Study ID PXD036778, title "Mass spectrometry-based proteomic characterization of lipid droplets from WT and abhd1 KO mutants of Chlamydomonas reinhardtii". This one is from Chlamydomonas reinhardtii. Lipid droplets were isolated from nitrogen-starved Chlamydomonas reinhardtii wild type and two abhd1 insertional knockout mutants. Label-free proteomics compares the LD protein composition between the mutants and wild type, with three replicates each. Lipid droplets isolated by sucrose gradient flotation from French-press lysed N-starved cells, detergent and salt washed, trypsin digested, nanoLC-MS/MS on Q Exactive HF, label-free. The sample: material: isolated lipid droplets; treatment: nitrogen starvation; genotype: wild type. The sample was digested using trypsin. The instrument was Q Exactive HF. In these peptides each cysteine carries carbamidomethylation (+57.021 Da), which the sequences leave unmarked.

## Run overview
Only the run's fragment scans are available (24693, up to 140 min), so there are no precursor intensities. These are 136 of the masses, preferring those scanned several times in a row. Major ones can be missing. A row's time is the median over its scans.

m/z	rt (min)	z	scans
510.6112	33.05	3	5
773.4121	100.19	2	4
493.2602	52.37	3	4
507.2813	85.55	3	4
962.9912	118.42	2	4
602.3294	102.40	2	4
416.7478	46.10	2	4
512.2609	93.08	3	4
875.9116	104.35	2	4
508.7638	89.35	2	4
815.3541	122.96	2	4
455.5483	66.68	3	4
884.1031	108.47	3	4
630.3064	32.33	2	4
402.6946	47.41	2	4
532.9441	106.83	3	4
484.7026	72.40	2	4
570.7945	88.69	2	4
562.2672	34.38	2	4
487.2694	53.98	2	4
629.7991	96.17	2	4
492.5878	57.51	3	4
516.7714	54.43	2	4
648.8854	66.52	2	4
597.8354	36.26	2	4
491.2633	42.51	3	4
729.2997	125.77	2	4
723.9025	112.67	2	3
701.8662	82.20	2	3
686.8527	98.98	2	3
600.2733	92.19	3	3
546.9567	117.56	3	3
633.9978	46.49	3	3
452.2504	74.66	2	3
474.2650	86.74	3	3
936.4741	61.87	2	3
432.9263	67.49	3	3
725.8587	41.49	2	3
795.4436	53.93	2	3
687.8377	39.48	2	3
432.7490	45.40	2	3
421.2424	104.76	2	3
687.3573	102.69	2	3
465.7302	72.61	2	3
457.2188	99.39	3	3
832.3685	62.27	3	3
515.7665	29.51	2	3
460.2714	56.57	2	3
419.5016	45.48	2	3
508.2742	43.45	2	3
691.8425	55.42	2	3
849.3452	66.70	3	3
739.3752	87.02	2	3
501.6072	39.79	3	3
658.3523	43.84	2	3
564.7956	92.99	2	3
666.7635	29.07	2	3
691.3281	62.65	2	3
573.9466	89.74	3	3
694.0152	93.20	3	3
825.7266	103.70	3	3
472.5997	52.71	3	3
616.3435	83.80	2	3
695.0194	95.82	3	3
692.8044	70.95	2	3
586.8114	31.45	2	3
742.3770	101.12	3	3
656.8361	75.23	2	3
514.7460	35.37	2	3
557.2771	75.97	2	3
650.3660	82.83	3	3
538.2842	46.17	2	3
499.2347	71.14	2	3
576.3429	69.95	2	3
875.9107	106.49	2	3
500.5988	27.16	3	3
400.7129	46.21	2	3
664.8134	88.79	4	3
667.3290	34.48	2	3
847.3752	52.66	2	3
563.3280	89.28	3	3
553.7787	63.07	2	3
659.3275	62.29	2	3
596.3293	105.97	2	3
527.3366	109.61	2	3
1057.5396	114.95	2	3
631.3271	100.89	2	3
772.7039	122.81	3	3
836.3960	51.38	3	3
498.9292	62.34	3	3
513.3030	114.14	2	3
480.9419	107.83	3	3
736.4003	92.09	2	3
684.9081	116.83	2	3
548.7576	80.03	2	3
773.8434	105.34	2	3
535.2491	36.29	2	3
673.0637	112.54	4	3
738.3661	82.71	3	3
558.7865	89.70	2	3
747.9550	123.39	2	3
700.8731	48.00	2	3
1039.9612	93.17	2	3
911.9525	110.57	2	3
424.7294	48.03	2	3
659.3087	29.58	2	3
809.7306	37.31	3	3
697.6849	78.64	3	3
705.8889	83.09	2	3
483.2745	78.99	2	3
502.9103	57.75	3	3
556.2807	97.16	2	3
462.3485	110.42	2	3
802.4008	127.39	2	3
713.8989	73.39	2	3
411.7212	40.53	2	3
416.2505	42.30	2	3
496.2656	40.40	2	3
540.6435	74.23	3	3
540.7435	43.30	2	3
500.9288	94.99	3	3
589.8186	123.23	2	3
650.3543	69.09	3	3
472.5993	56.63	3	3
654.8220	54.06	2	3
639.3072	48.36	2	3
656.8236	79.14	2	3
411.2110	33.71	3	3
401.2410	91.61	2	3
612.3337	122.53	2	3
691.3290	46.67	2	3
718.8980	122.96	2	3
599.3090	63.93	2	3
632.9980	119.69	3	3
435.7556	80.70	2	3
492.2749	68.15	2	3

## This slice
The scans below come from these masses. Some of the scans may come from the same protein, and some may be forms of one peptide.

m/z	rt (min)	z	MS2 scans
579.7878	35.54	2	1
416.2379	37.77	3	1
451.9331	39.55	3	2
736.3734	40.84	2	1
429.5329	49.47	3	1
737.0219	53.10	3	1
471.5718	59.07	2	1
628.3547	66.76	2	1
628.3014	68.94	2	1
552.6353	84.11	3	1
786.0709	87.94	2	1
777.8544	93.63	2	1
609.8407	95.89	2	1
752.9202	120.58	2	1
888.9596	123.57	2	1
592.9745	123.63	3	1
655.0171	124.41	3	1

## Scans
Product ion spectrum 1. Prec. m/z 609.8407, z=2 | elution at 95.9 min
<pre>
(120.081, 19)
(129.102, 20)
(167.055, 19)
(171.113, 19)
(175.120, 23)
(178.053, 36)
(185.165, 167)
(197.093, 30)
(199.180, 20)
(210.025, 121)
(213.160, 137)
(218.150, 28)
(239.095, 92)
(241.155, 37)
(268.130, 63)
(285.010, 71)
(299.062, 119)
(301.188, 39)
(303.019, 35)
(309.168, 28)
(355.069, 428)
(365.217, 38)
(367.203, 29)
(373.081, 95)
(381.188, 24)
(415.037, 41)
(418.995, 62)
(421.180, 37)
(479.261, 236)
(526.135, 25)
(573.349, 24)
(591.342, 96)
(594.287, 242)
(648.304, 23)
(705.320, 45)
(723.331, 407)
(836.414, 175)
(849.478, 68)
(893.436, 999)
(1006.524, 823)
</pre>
Top candidate: VLLGIEDGGFAK, near certain
Peak annotations: {"y9+": 893.44, "y10+": 1006.52, "y7+": 723.33, "y6+": 594.29, "y5+": 479.26, "y8+": 836.41, "a2+": 185.17, "b2+": 213.16, "y7-H2O+": 705.32, "y3+": 365.22, "y2+": 218.15, "y1-H2O+": 129.10, "int. LG": 171.11, "immonium F": 120.08}

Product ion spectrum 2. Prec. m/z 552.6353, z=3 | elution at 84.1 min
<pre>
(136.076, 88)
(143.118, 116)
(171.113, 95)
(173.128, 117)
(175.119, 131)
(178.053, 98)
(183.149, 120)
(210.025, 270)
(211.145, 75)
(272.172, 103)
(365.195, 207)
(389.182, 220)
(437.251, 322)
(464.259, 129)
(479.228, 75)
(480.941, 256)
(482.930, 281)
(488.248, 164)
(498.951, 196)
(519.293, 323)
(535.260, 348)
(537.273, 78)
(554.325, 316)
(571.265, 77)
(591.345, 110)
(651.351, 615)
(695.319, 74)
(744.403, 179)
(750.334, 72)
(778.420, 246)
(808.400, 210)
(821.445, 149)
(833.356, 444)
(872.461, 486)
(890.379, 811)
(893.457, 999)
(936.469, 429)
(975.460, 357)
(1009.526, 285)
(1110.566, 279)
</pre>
Top candidate: AVVLVTHQIEFM(ox)PR, very likely
Peak annotations: {"y7-CH4SO+": 872.46, "y7+": 936.47, "y8-CH4SO+": 1009.53, "y9-CH4SO+": 1110.57, "y6+": 808.40, "y6-CH4SO+": 744.40, "y1+": 175.12, "a2+": 143.12, "y2+": 272.17, "b2+": 171.11, "y5+": 695.32}

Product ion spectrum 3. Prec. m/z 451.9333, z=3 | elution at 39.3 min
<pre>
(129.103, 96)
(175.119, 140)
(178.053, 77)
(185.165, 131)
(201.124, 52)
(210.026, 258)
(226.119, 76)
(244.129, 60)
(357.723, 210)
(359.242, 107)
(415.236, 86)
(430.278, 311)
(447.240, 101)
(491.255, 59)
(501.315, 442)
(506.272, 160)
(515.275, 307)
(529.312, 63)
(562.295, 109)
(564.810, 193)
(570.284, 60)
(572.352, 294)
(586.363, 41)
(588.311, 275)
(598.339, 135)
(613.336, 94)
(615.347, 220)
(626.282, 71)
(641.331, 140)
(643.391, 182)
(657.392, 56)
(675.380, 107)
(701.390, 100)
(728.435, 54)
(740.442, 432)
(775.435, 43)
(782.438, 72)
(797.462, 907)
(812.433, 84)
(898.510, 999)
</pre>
Top candidate: LVDKTGPAAAAALR, near certain
Peak annotations: {"y10+": 898.51, "y9+": 797.46, "y5+": 501.32, "y8+": 740.44, "y4+": 430.28, "y6+": 572.35, "y7+": 643.39, "y1+": 175.12, "a2+": 185.17, "y3+": 359.24, "int. GPA": 226.12, "b8+": 782.44, "int. DK": 244.13}

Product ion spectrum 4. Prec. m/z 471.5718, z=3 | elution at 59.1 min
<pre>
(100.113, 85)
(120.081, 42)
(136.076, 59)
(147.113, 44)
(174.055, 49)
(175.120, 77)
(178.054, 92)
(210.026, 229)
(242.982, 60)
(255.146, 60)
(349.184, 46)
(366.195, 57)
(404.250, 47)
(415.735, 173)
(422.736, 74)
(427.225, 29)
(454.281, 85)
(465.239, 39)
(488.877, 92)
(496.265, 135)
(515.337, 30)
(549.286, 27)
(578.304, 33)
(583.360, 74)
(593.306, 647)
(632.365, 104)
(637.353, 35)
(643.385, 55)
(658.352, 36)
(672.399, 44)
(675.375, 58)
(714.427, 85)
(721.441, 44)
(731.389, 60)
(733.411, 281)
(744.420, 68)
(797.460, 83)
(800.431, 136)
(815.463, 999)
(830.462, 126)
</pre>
Top candidate: QEYFIEEAARR selected as M+1, likely
Peak annotations: {"y8++": 496.27, "y1+": 175.12, "y7++": 422.74, "y6+": 731.39, "immonium Y": 136.08, "y6++": 366.20, "immonium F": 120.08, "prec-H2O+++": 465.24}

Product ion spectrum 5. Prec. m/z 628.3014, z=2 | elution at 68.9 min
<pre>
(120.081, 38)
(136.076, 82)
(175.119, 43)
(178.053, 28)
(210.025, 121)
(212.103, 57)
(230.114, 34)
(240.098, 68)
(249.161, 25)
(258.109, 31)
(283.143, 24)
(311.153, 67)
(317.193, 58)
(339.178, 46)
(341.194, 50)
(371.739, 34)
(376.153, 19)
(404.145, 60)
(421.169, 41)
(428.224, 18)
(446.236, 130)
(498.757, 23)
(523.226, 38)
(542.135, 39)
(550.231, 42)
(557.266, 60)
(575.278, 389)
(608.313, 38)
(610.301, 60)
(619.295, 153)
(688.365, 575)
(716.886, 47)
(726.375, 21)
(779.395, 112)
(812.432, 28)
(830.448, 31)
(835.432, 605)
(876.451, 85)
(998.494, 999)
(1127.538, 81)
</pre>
Top candidate: QEYFIEEAAR, near certain
Peak annotations: {"y8+": 998.49, "y7+": 835.43, "y6+": 688.37, "y5+": 575.28, "prec-H2O++": 619.30, "y4+": 446.24, "immonium Y": 136.08, "y9+": 1127.54, "b2-H2O+": 240.10, "b3-NH3+": 404.15, "y5-H2O+": 557.27, "y3+": 317.19, "y1+": 175.12, "b4-H2O+": 550.23, "b3+": 421.17, "immonium F": 120.08, "a2+": 230.11, "b2+": 258.11, "y4-H2O+": 428.22}

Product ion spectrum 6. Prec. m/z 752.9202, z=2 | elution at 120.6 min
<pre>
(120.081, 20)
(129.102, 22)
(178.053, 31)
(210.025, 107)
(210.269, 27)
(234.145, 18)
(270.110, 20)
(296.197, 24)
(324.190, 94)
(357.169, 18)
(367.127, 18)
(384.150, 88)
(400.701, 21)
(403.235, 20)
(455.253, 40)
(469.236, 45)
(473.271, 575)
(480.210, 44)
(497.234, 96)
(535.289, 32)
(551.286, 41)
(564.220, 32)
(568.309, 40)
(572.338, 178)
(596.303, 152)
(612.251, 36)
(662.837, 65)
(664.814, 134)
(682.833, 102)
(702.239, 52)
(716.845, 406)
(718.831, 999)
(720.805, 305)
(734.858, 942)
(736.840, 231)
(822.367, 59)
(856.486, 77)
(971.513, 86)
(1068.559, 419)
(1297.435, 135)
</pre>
Top candidate: (pyro)-QIVLPDGNIVPAASK, near certain
Peak annotations: {"y5+": 473.27, "y11+": 1068.56, "y6+": 572.34, "int. PDGNIV": 596.30, "int. PDGNI": 497.23, "b3+": 324.19, "int. PDGN": 384.15, "y10+": 971.51, "y9+": 856.49, "a3+": 296.20, "y1-H2O+": 129.10, "int. PDG": 270.11, "y2+": 234.15}

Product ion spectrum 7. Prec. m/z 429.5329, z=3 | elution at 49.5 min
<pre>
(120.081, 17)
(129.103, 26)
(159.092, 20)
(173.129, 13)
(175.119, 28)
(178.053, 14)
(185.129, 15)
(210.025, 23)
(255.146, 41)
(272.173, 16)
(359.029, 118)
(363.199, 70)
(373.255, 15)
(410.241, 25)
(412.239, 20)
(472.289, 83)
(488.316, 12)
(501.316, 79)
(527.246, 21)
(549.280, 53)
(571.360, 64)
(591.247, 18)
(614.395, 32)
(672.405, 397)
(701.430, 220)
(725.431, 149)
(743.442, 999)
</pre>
Top candidate: KM(ox)AEDFWSTR, very likely
Peak annotations: {"y3+": 363.20, "y4+": 549.28, "y1+": 175.12, "b5-CH4SO+": 527.25, "immonium W": 159.09, "b5+": 591.25, "immonium F": 120.08}

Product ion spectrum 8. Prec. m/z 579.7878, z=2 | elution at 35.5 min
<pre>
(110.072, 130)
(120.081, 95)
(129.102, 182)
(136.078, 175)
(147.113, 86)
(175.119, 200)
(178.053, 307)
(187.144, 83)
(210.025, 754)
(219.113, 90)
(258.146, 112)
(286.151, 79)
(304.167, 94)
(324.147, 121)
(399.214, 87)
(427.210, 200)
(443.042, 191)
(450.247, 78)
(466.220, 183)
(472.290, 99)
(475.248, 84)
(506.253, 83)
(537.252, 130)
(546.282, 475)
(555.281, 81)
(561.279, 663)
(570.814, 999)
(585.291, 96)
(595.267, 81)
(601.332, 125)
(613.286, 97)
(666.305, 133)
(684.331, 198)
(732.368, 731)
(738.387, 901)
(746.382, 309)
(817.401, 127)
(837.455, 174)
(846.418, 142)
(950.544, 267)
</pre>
Top candidate: FAAHWAAEQK, near certain
Peak annotations: {"y6+": 732.37, "y5+": 546.28, "b4+": 427.21, "b6+": 684.33, "int. AAHW": 466.22, "y1-H2O+": 129.10, "b6-H2O+": 666.31, "immonium H": 110.07, "y2-NH3+": 258.15, "b5+": 613.29, "a5+": 585.29, "immonium F": 120.08, "b2+": 219.11, "a4+": 399.21, "y1+": 147.11, "y4+": 475.25, "y9++": 506.25}

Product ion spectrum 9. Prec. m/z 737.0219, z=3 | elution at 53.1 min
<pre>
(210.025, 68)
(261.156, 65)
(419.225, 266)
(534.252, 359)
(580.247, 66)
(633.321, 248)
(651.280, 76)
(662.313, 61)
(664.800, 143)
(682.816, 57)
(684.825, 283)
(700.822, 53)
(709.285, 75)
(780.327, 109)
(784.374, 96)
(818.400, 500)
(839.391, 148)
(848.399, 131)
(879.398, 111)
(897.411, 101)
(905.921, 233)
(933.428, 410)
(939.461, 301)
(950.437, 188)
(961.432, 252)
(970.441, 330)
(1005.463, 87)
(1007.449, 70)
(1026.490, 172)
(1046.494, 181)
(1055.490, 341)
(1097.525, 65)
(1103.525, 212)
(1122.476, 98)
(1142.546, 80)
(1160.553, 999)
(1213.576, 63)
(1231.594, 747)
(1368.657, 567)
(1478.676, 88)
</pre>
Top candidate: VGLEDQAQHAGGLDGQVDGTGGK, near certain
Peak annotations: {"y13+": 1160.55, "y14+": 1231.59, "y15+": 1368.66, "y9+": 818.40, "y10+": 933.43, "y6+": 534.25, "y22++": 1055.49, "y20++": 970.44, "y15++": 684.83, "y5+": 419.23, "b9-NH3+": 961.43, "y7+": 633.32, "y19++": 905.92, "y12+": 1103.53, "y18-H2O++": 839.39, "y18++": 848.40, "y19-NH3++": 897.41, "y17++": 784.37, "y13-H2O+": 1142.55, "y3+": 261.16, "y14-H2O+": 1213.58}

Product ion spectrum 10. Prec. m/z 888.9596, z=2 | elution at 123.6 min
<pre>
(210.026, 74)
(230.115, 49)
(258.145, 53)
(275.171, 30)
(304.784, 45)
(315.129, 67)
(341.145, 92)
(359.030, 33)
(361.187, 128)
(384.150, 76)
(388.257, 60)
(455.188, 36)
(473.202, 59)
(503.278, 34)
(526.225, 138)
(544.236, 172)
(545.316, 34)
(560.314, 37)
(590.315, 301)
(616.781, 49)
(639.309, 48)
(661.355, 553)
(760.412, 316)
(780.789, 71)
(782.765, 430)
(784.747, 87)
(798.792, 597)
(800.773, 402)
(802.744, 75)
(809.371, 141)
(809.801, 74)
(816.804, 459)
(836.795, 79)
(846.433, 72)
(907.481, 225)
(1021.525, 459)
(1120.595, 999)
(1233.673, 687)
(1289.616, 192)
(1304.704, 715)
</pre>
Top candidate: ADQSAAIVNFVASDIQK, near certain
Peak annotations: {"y10+": 1120.60, "y12+": 1304.70, "y11+": 1233.67, "y6+": 661.36, "y9+": 1021.53, "y7+": 760.41, "y5+": 590.32, "y8+": 907.48, "b6+": 544.24, "b6-H2O+": 526.23, "int. VNF": 361.19, "b4-H2O+": 384.15, "b3+": 315.13, "y3+": 388.26, "b5+": 473.20, "y2-NH3+": 258.15, "int. SAA": 230.12, "b7-H2O+": 639.31, "b5-H2O+": 455.19, "y4+": 503.28, "y2+": 275.17}

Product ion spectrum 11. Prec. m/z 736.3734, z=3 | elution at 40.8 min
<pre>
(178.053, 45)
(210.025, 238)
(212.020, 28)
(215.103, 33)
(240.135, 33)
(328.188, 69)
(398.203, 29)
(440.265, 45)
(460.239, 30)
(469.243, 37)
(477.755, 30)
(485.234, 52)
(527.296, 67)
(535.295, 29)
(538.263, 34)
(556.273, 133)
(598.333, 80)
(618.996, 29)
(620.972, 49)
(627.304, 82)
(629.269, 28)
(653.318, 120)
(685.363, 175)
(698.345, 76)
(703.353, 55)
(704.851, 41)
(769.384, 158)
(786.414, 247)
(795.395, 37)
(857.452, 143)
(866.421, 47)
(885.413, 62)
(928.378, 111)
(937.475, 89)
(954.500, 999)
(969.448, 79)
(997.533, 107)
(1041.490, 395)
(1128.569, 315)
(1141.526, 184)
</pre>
Top candidate: AAAPSSAAAAPAAASSPATSASPAPR, near certain
Peak annotations: {"y10+": 954.50, "y12+": 1128.57, "y8+": 786.41, "y7+": 685.36, "b10+": 769.38, "y9+": 857.45, "b7+": 556.27, "b12+": 937.48, "b8+": 627.30, "y6+": 598.33, "b9+": 698.35, "y5+": 527.30, "b6+": 485.23, "b11+": 866.42, "y4+": 440.27, "y10-NH3++": 469.24, "b7-H2O+": 538.26, "int. AAP": 240.14, "y10++": 477.76, "b5+": 398.20}

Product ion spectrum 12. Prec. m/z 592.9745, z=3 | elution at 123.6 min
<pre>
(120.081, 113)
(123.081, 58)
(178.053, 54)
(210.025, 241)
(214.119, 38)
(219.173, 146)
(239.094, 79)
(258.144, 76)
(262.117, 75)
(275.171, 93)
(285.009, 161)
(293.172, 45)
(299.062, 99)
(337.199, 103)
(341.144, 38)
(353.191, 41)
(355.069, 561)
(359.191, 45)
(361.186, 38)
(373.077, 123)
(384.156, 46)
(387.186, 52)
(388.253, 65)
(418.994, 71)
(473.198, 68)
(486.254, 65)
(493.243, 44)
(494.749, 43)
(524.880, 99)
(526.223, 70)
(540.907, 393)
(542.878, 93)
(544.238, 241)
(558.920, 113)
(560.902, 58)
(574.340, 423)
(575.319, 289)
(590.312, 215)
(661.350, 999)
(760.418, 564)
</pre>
The same neutral mass as scan 10, in a different charge state and at about the same time. Recurring here: that scan's b5+, b6+, y2+, y3+, y5+, y6+ and y7+.
Top candidate: ADQSAAIVNFVASDIQK, very likely
Peak annotations: {"y6+": 661.35, "y7+": 760.42, "b6+": 544.24, "y5+": 590.31, "immonium F": 120.08, "y2+": 275.17, "y2-NH3+": 258.14, "int. NF": 262.12, "b6-H2O+": 526.22, "b5+": 473.20, "y3+": 388.25, "y4-NH3+": 486.25, "int. ASDI": 387.19, "int. VNF": 361.19, "int. VN": 214.12}

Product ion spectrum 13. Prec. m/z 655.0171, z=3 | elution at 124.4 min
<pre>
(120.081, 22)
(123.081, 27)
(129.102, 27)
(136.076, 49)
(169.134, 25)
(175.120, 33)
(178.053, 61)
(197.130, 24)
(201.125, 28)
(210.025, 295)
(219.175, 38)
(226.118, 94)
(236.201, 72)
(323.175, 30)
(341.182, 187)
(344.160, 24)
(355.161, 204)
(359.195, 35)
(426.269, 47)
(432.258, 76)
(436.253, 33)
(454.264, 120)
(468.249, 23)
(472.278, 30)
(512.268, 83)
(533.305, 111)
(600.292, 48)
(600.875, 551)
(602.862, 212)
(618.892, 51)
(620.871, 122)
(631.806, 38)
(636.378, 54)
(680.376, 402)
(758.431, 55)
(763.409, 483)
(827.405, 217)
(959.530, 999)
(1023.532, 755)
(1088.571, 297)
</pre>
Top candidate: TGLSIIPQEPVM(ox)FTGTVR selected as M+1, very likely
Peak annotations: {"y9-CH4SO+": 959.53, "y9+": 1023.53, "y7-CH4SO+": 763.41, "y6+": 680.38, "y10-CH4SO+": 1088.57, "y7+": 827.41, "int. PQE": 355.16, "b4-H2O+": 341.18, "b5-H2O+": 454.26, "y5+": 533.31, "y9++": 512.27, "y4+": 432.26, "b4+": 359.20, "y1+": 175.12, "b5+": 472.28, "int. IPQE": 468.25, "immonium F": 120.08}

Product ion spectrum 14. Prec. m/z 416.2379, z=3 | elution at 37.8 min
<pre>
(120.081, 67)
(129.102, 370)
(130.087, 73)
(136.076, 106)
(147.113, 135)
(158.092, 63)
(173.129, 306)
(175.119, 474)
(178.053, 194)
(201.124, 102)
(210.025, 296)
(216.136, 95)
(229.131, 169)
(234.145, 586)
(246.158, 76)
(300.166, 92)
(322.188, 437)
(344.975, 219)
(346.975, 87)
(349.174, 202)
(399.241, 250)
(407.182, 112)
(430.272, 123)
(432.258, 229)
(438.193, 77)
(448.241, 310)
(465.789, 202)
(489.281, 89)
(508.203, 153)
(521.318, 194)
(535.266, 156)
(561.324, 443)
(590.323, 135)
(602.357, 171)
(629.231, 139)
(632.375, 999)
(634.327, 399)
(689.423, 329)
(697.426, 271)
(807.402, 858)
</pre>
Top candidate: NTTAGLKLVDSK, near certain
Peak annotations: {"y2+": 234.15, "y5+": 561.32, "y1-H2O+": 129.10, "y6+": 689.42, "y4+": 448.24, "y9++": 465.79, "y3+": 349.17, "y1+": 147.11, "y8++": 430.27, "y2-H2O+": 216.14, "y1-NH3+": 130.09}

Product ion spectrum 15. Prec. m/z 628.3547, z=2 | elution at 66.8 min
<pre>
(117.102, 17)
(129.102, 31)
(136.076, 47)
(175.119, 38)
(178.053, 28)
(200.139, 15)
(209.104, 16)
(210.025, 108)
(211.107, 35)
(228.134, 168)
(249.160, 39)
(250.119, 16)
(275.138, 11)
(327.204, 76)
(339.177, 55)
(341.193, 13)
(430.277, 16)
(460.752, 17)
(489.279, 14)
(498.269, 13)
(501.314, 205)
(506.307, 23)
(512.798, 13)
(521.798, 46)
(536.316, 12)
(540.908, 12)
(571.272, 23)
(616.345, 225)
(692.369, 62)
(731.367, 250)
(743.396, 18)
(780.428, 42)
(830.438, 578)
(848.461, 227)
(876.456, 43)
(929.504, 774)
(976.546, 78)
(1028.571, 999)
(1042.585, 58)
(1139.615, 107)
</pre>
Top candidate: VQVVVDDAALAR, near certain
Peak annotations: {"y10+": 1028.57, "y9+": 929.50, "y8+": 830.44, "y7+": 731.37, "y6+": 616.35, "y5+": 501.31, "b2+": 228.13, "b3+": 327.20, "y1+": 175.12, "b2-NH3+": 211.11, "y4+": 430.28, "a2+": 200.14}

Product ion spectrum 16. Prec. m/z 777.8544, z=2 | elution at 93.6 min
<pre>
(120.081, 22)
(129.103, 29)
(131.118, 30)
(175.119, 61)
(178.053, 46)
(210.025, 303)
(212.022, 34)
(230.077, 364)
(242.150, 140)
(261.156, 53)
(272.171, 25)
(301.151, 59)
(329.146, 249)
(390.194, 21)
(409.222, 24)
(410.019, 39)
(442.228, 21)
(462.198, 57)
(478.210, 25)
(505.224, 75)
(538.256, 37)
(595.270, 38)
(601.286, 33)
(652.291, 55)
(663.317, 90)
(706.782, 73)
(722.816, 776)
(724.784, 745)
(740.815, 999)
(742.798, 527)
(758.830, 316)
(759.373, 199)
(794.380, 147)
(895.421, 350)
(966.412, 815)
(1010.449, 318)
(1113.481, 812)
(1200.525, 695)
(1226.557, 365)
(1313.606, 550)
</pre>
Top candidate: DNVLFGEQFDENK, near certain
Peak annotations: {"y8+": 966.41, "y9+": 1113.48, "y10+": 1226.56, "b2+": 230.08, "b3+": 329.15, "y11++": 663.32, "y4+": 505.22, "a3+": 301.15, "int. FGEQ": 462.20, "y5+": 652.29, "y2+": 261.16, "y1-H2O+": 129.10, "immonium F": 120.08, "y3+": 390.19, "b4+": 442.23}

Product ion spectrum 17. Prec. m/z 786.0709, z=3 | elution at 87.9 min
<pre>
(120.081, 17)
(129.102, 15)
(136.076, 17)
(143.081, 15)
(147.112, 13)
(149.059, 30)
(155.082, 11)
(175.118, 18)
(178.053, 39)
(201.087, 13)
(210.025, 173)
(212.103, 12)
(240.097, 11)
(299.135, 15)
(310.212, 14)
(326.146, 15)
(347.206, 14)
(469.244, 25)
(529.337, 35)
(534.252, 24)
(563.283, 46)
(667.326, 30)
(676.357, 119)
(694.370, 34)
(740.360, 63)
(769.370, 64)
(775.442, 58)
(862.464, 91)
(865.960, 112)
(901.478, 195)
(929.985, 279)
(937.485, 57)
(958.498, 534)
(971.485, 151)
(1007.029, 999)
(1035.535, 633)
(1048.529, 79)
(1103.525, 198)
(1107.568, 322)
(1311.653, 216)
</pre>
Top candidate: AAGSGPGGAAARPVSTWSVISETAR, near certain
Peak annotations: {"y20++": 1007.03, "y21++": 1035.54, "y19++": 958.50, "y23++": 1107.57, "y18++": 929.99, "y17++": 901.48, "y6+": 676.36, "y16++": 865.96, "y8+": 862.46, "y9+": 1048.53, "y7+": 775.44, "y5+": 563.28, "y1+": 175.12, "int. GSGP": 299.14, "b2+": 143.08, "b5-H2O+": 326.15, "y3+": 347.21, "int. GPG": 212.10, "int. GP": 155.08}

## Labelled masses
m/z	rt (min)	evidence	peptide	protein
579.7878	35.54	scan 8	FAAHWAAEQK	ABC transporter, multidrug resistance associated protein (A0A2K3E226)
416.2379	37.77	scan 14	NTTAGLKLVDSK	PSAK
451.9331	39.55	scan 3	LVDKTGPAAAAALR	ABC transporter, multidrug resistance associated protein (A0A2K3E226)
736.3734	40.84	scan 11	AAAPSSAAAAPAAASSPATSASPAPR	Peroxisome biogenesis 22-like (A0A2K3DPS4)
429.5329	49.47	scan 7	KM(ox)AEDFWSTR	ABC transporter, multidrug resistance associated protein (A0A2K3E226)
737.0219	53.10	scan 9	VGLEDQAQHAGGLDGQVDGTGGK	ABC transporter, multidrug resistance associated protein (A0A2K3E226)
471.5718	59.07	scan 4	QEYFIEEAARR selected as M+1 (uncertain)	ABC transporter, multidrug resistance associated protein (A0A2K3E226), if the peptide is right
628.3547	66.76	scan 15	VQVVVDDAALAR	ABC transporter, multidrug resistance associated protein (A0A2K3E226)
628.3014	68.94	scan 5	QEYFIEEAAR	ABC transporter, multidrug resistance associated protein (A0A2K3E226)
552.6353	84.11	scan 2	AVVLVTHQIEFM(ox)PR	ABC transporter, multidrug resistance associated protein (A0A2K3E226)
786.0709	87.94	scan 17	AAGSGPGGAAARPVSTWSVISETAR	Mitochondrial carrier protein (A0A2K3E1H9)
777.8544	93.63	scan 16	DNVLFGEQFDENK	ABC transporter, multidrug resistance associated protein (A0A2K3E226)
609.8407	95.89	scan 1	VLLGIEDGGFAK	DAGKc domain-containing protein (A0A2K3D4S3)
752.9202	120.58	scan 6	(pyro)-QIVLPDGNIVPAASK	ABC transporter, multidrug resistance associated protein (A0A2K3E226)
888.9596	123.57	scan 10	ADQSAAIVNFVASDIQK	ABC transporter, multidrug resistance associated protein (A0A2K3E226)
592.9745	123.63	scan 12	ADQSAAIVNFVASDIQK	ABC transporter, multidrug resistance associated protein (A0A2K3E226)
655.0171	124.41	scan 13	TGLSIIPQEPVM(ox)FTGTVR selected as M+1	ABC transporter, multidrug resistance associated protein (A0A2K3E226)

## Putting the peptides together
- Scans 2, 3, 5, 6, 7, 8, 9, 10, 12, 13, 15 and 16: 11 peptides of ABC transporter, multidrug resistance associated protein (CHLRE_02g097800v5, A0A2K3E226). These scans cover residues 59-68, 195-211, 497-509, 592-605, 911-920, 1029-1055, 1137-1154, 1176-1198 and 1295-1318 of its 1325 residues. Scan 4 may belong here too.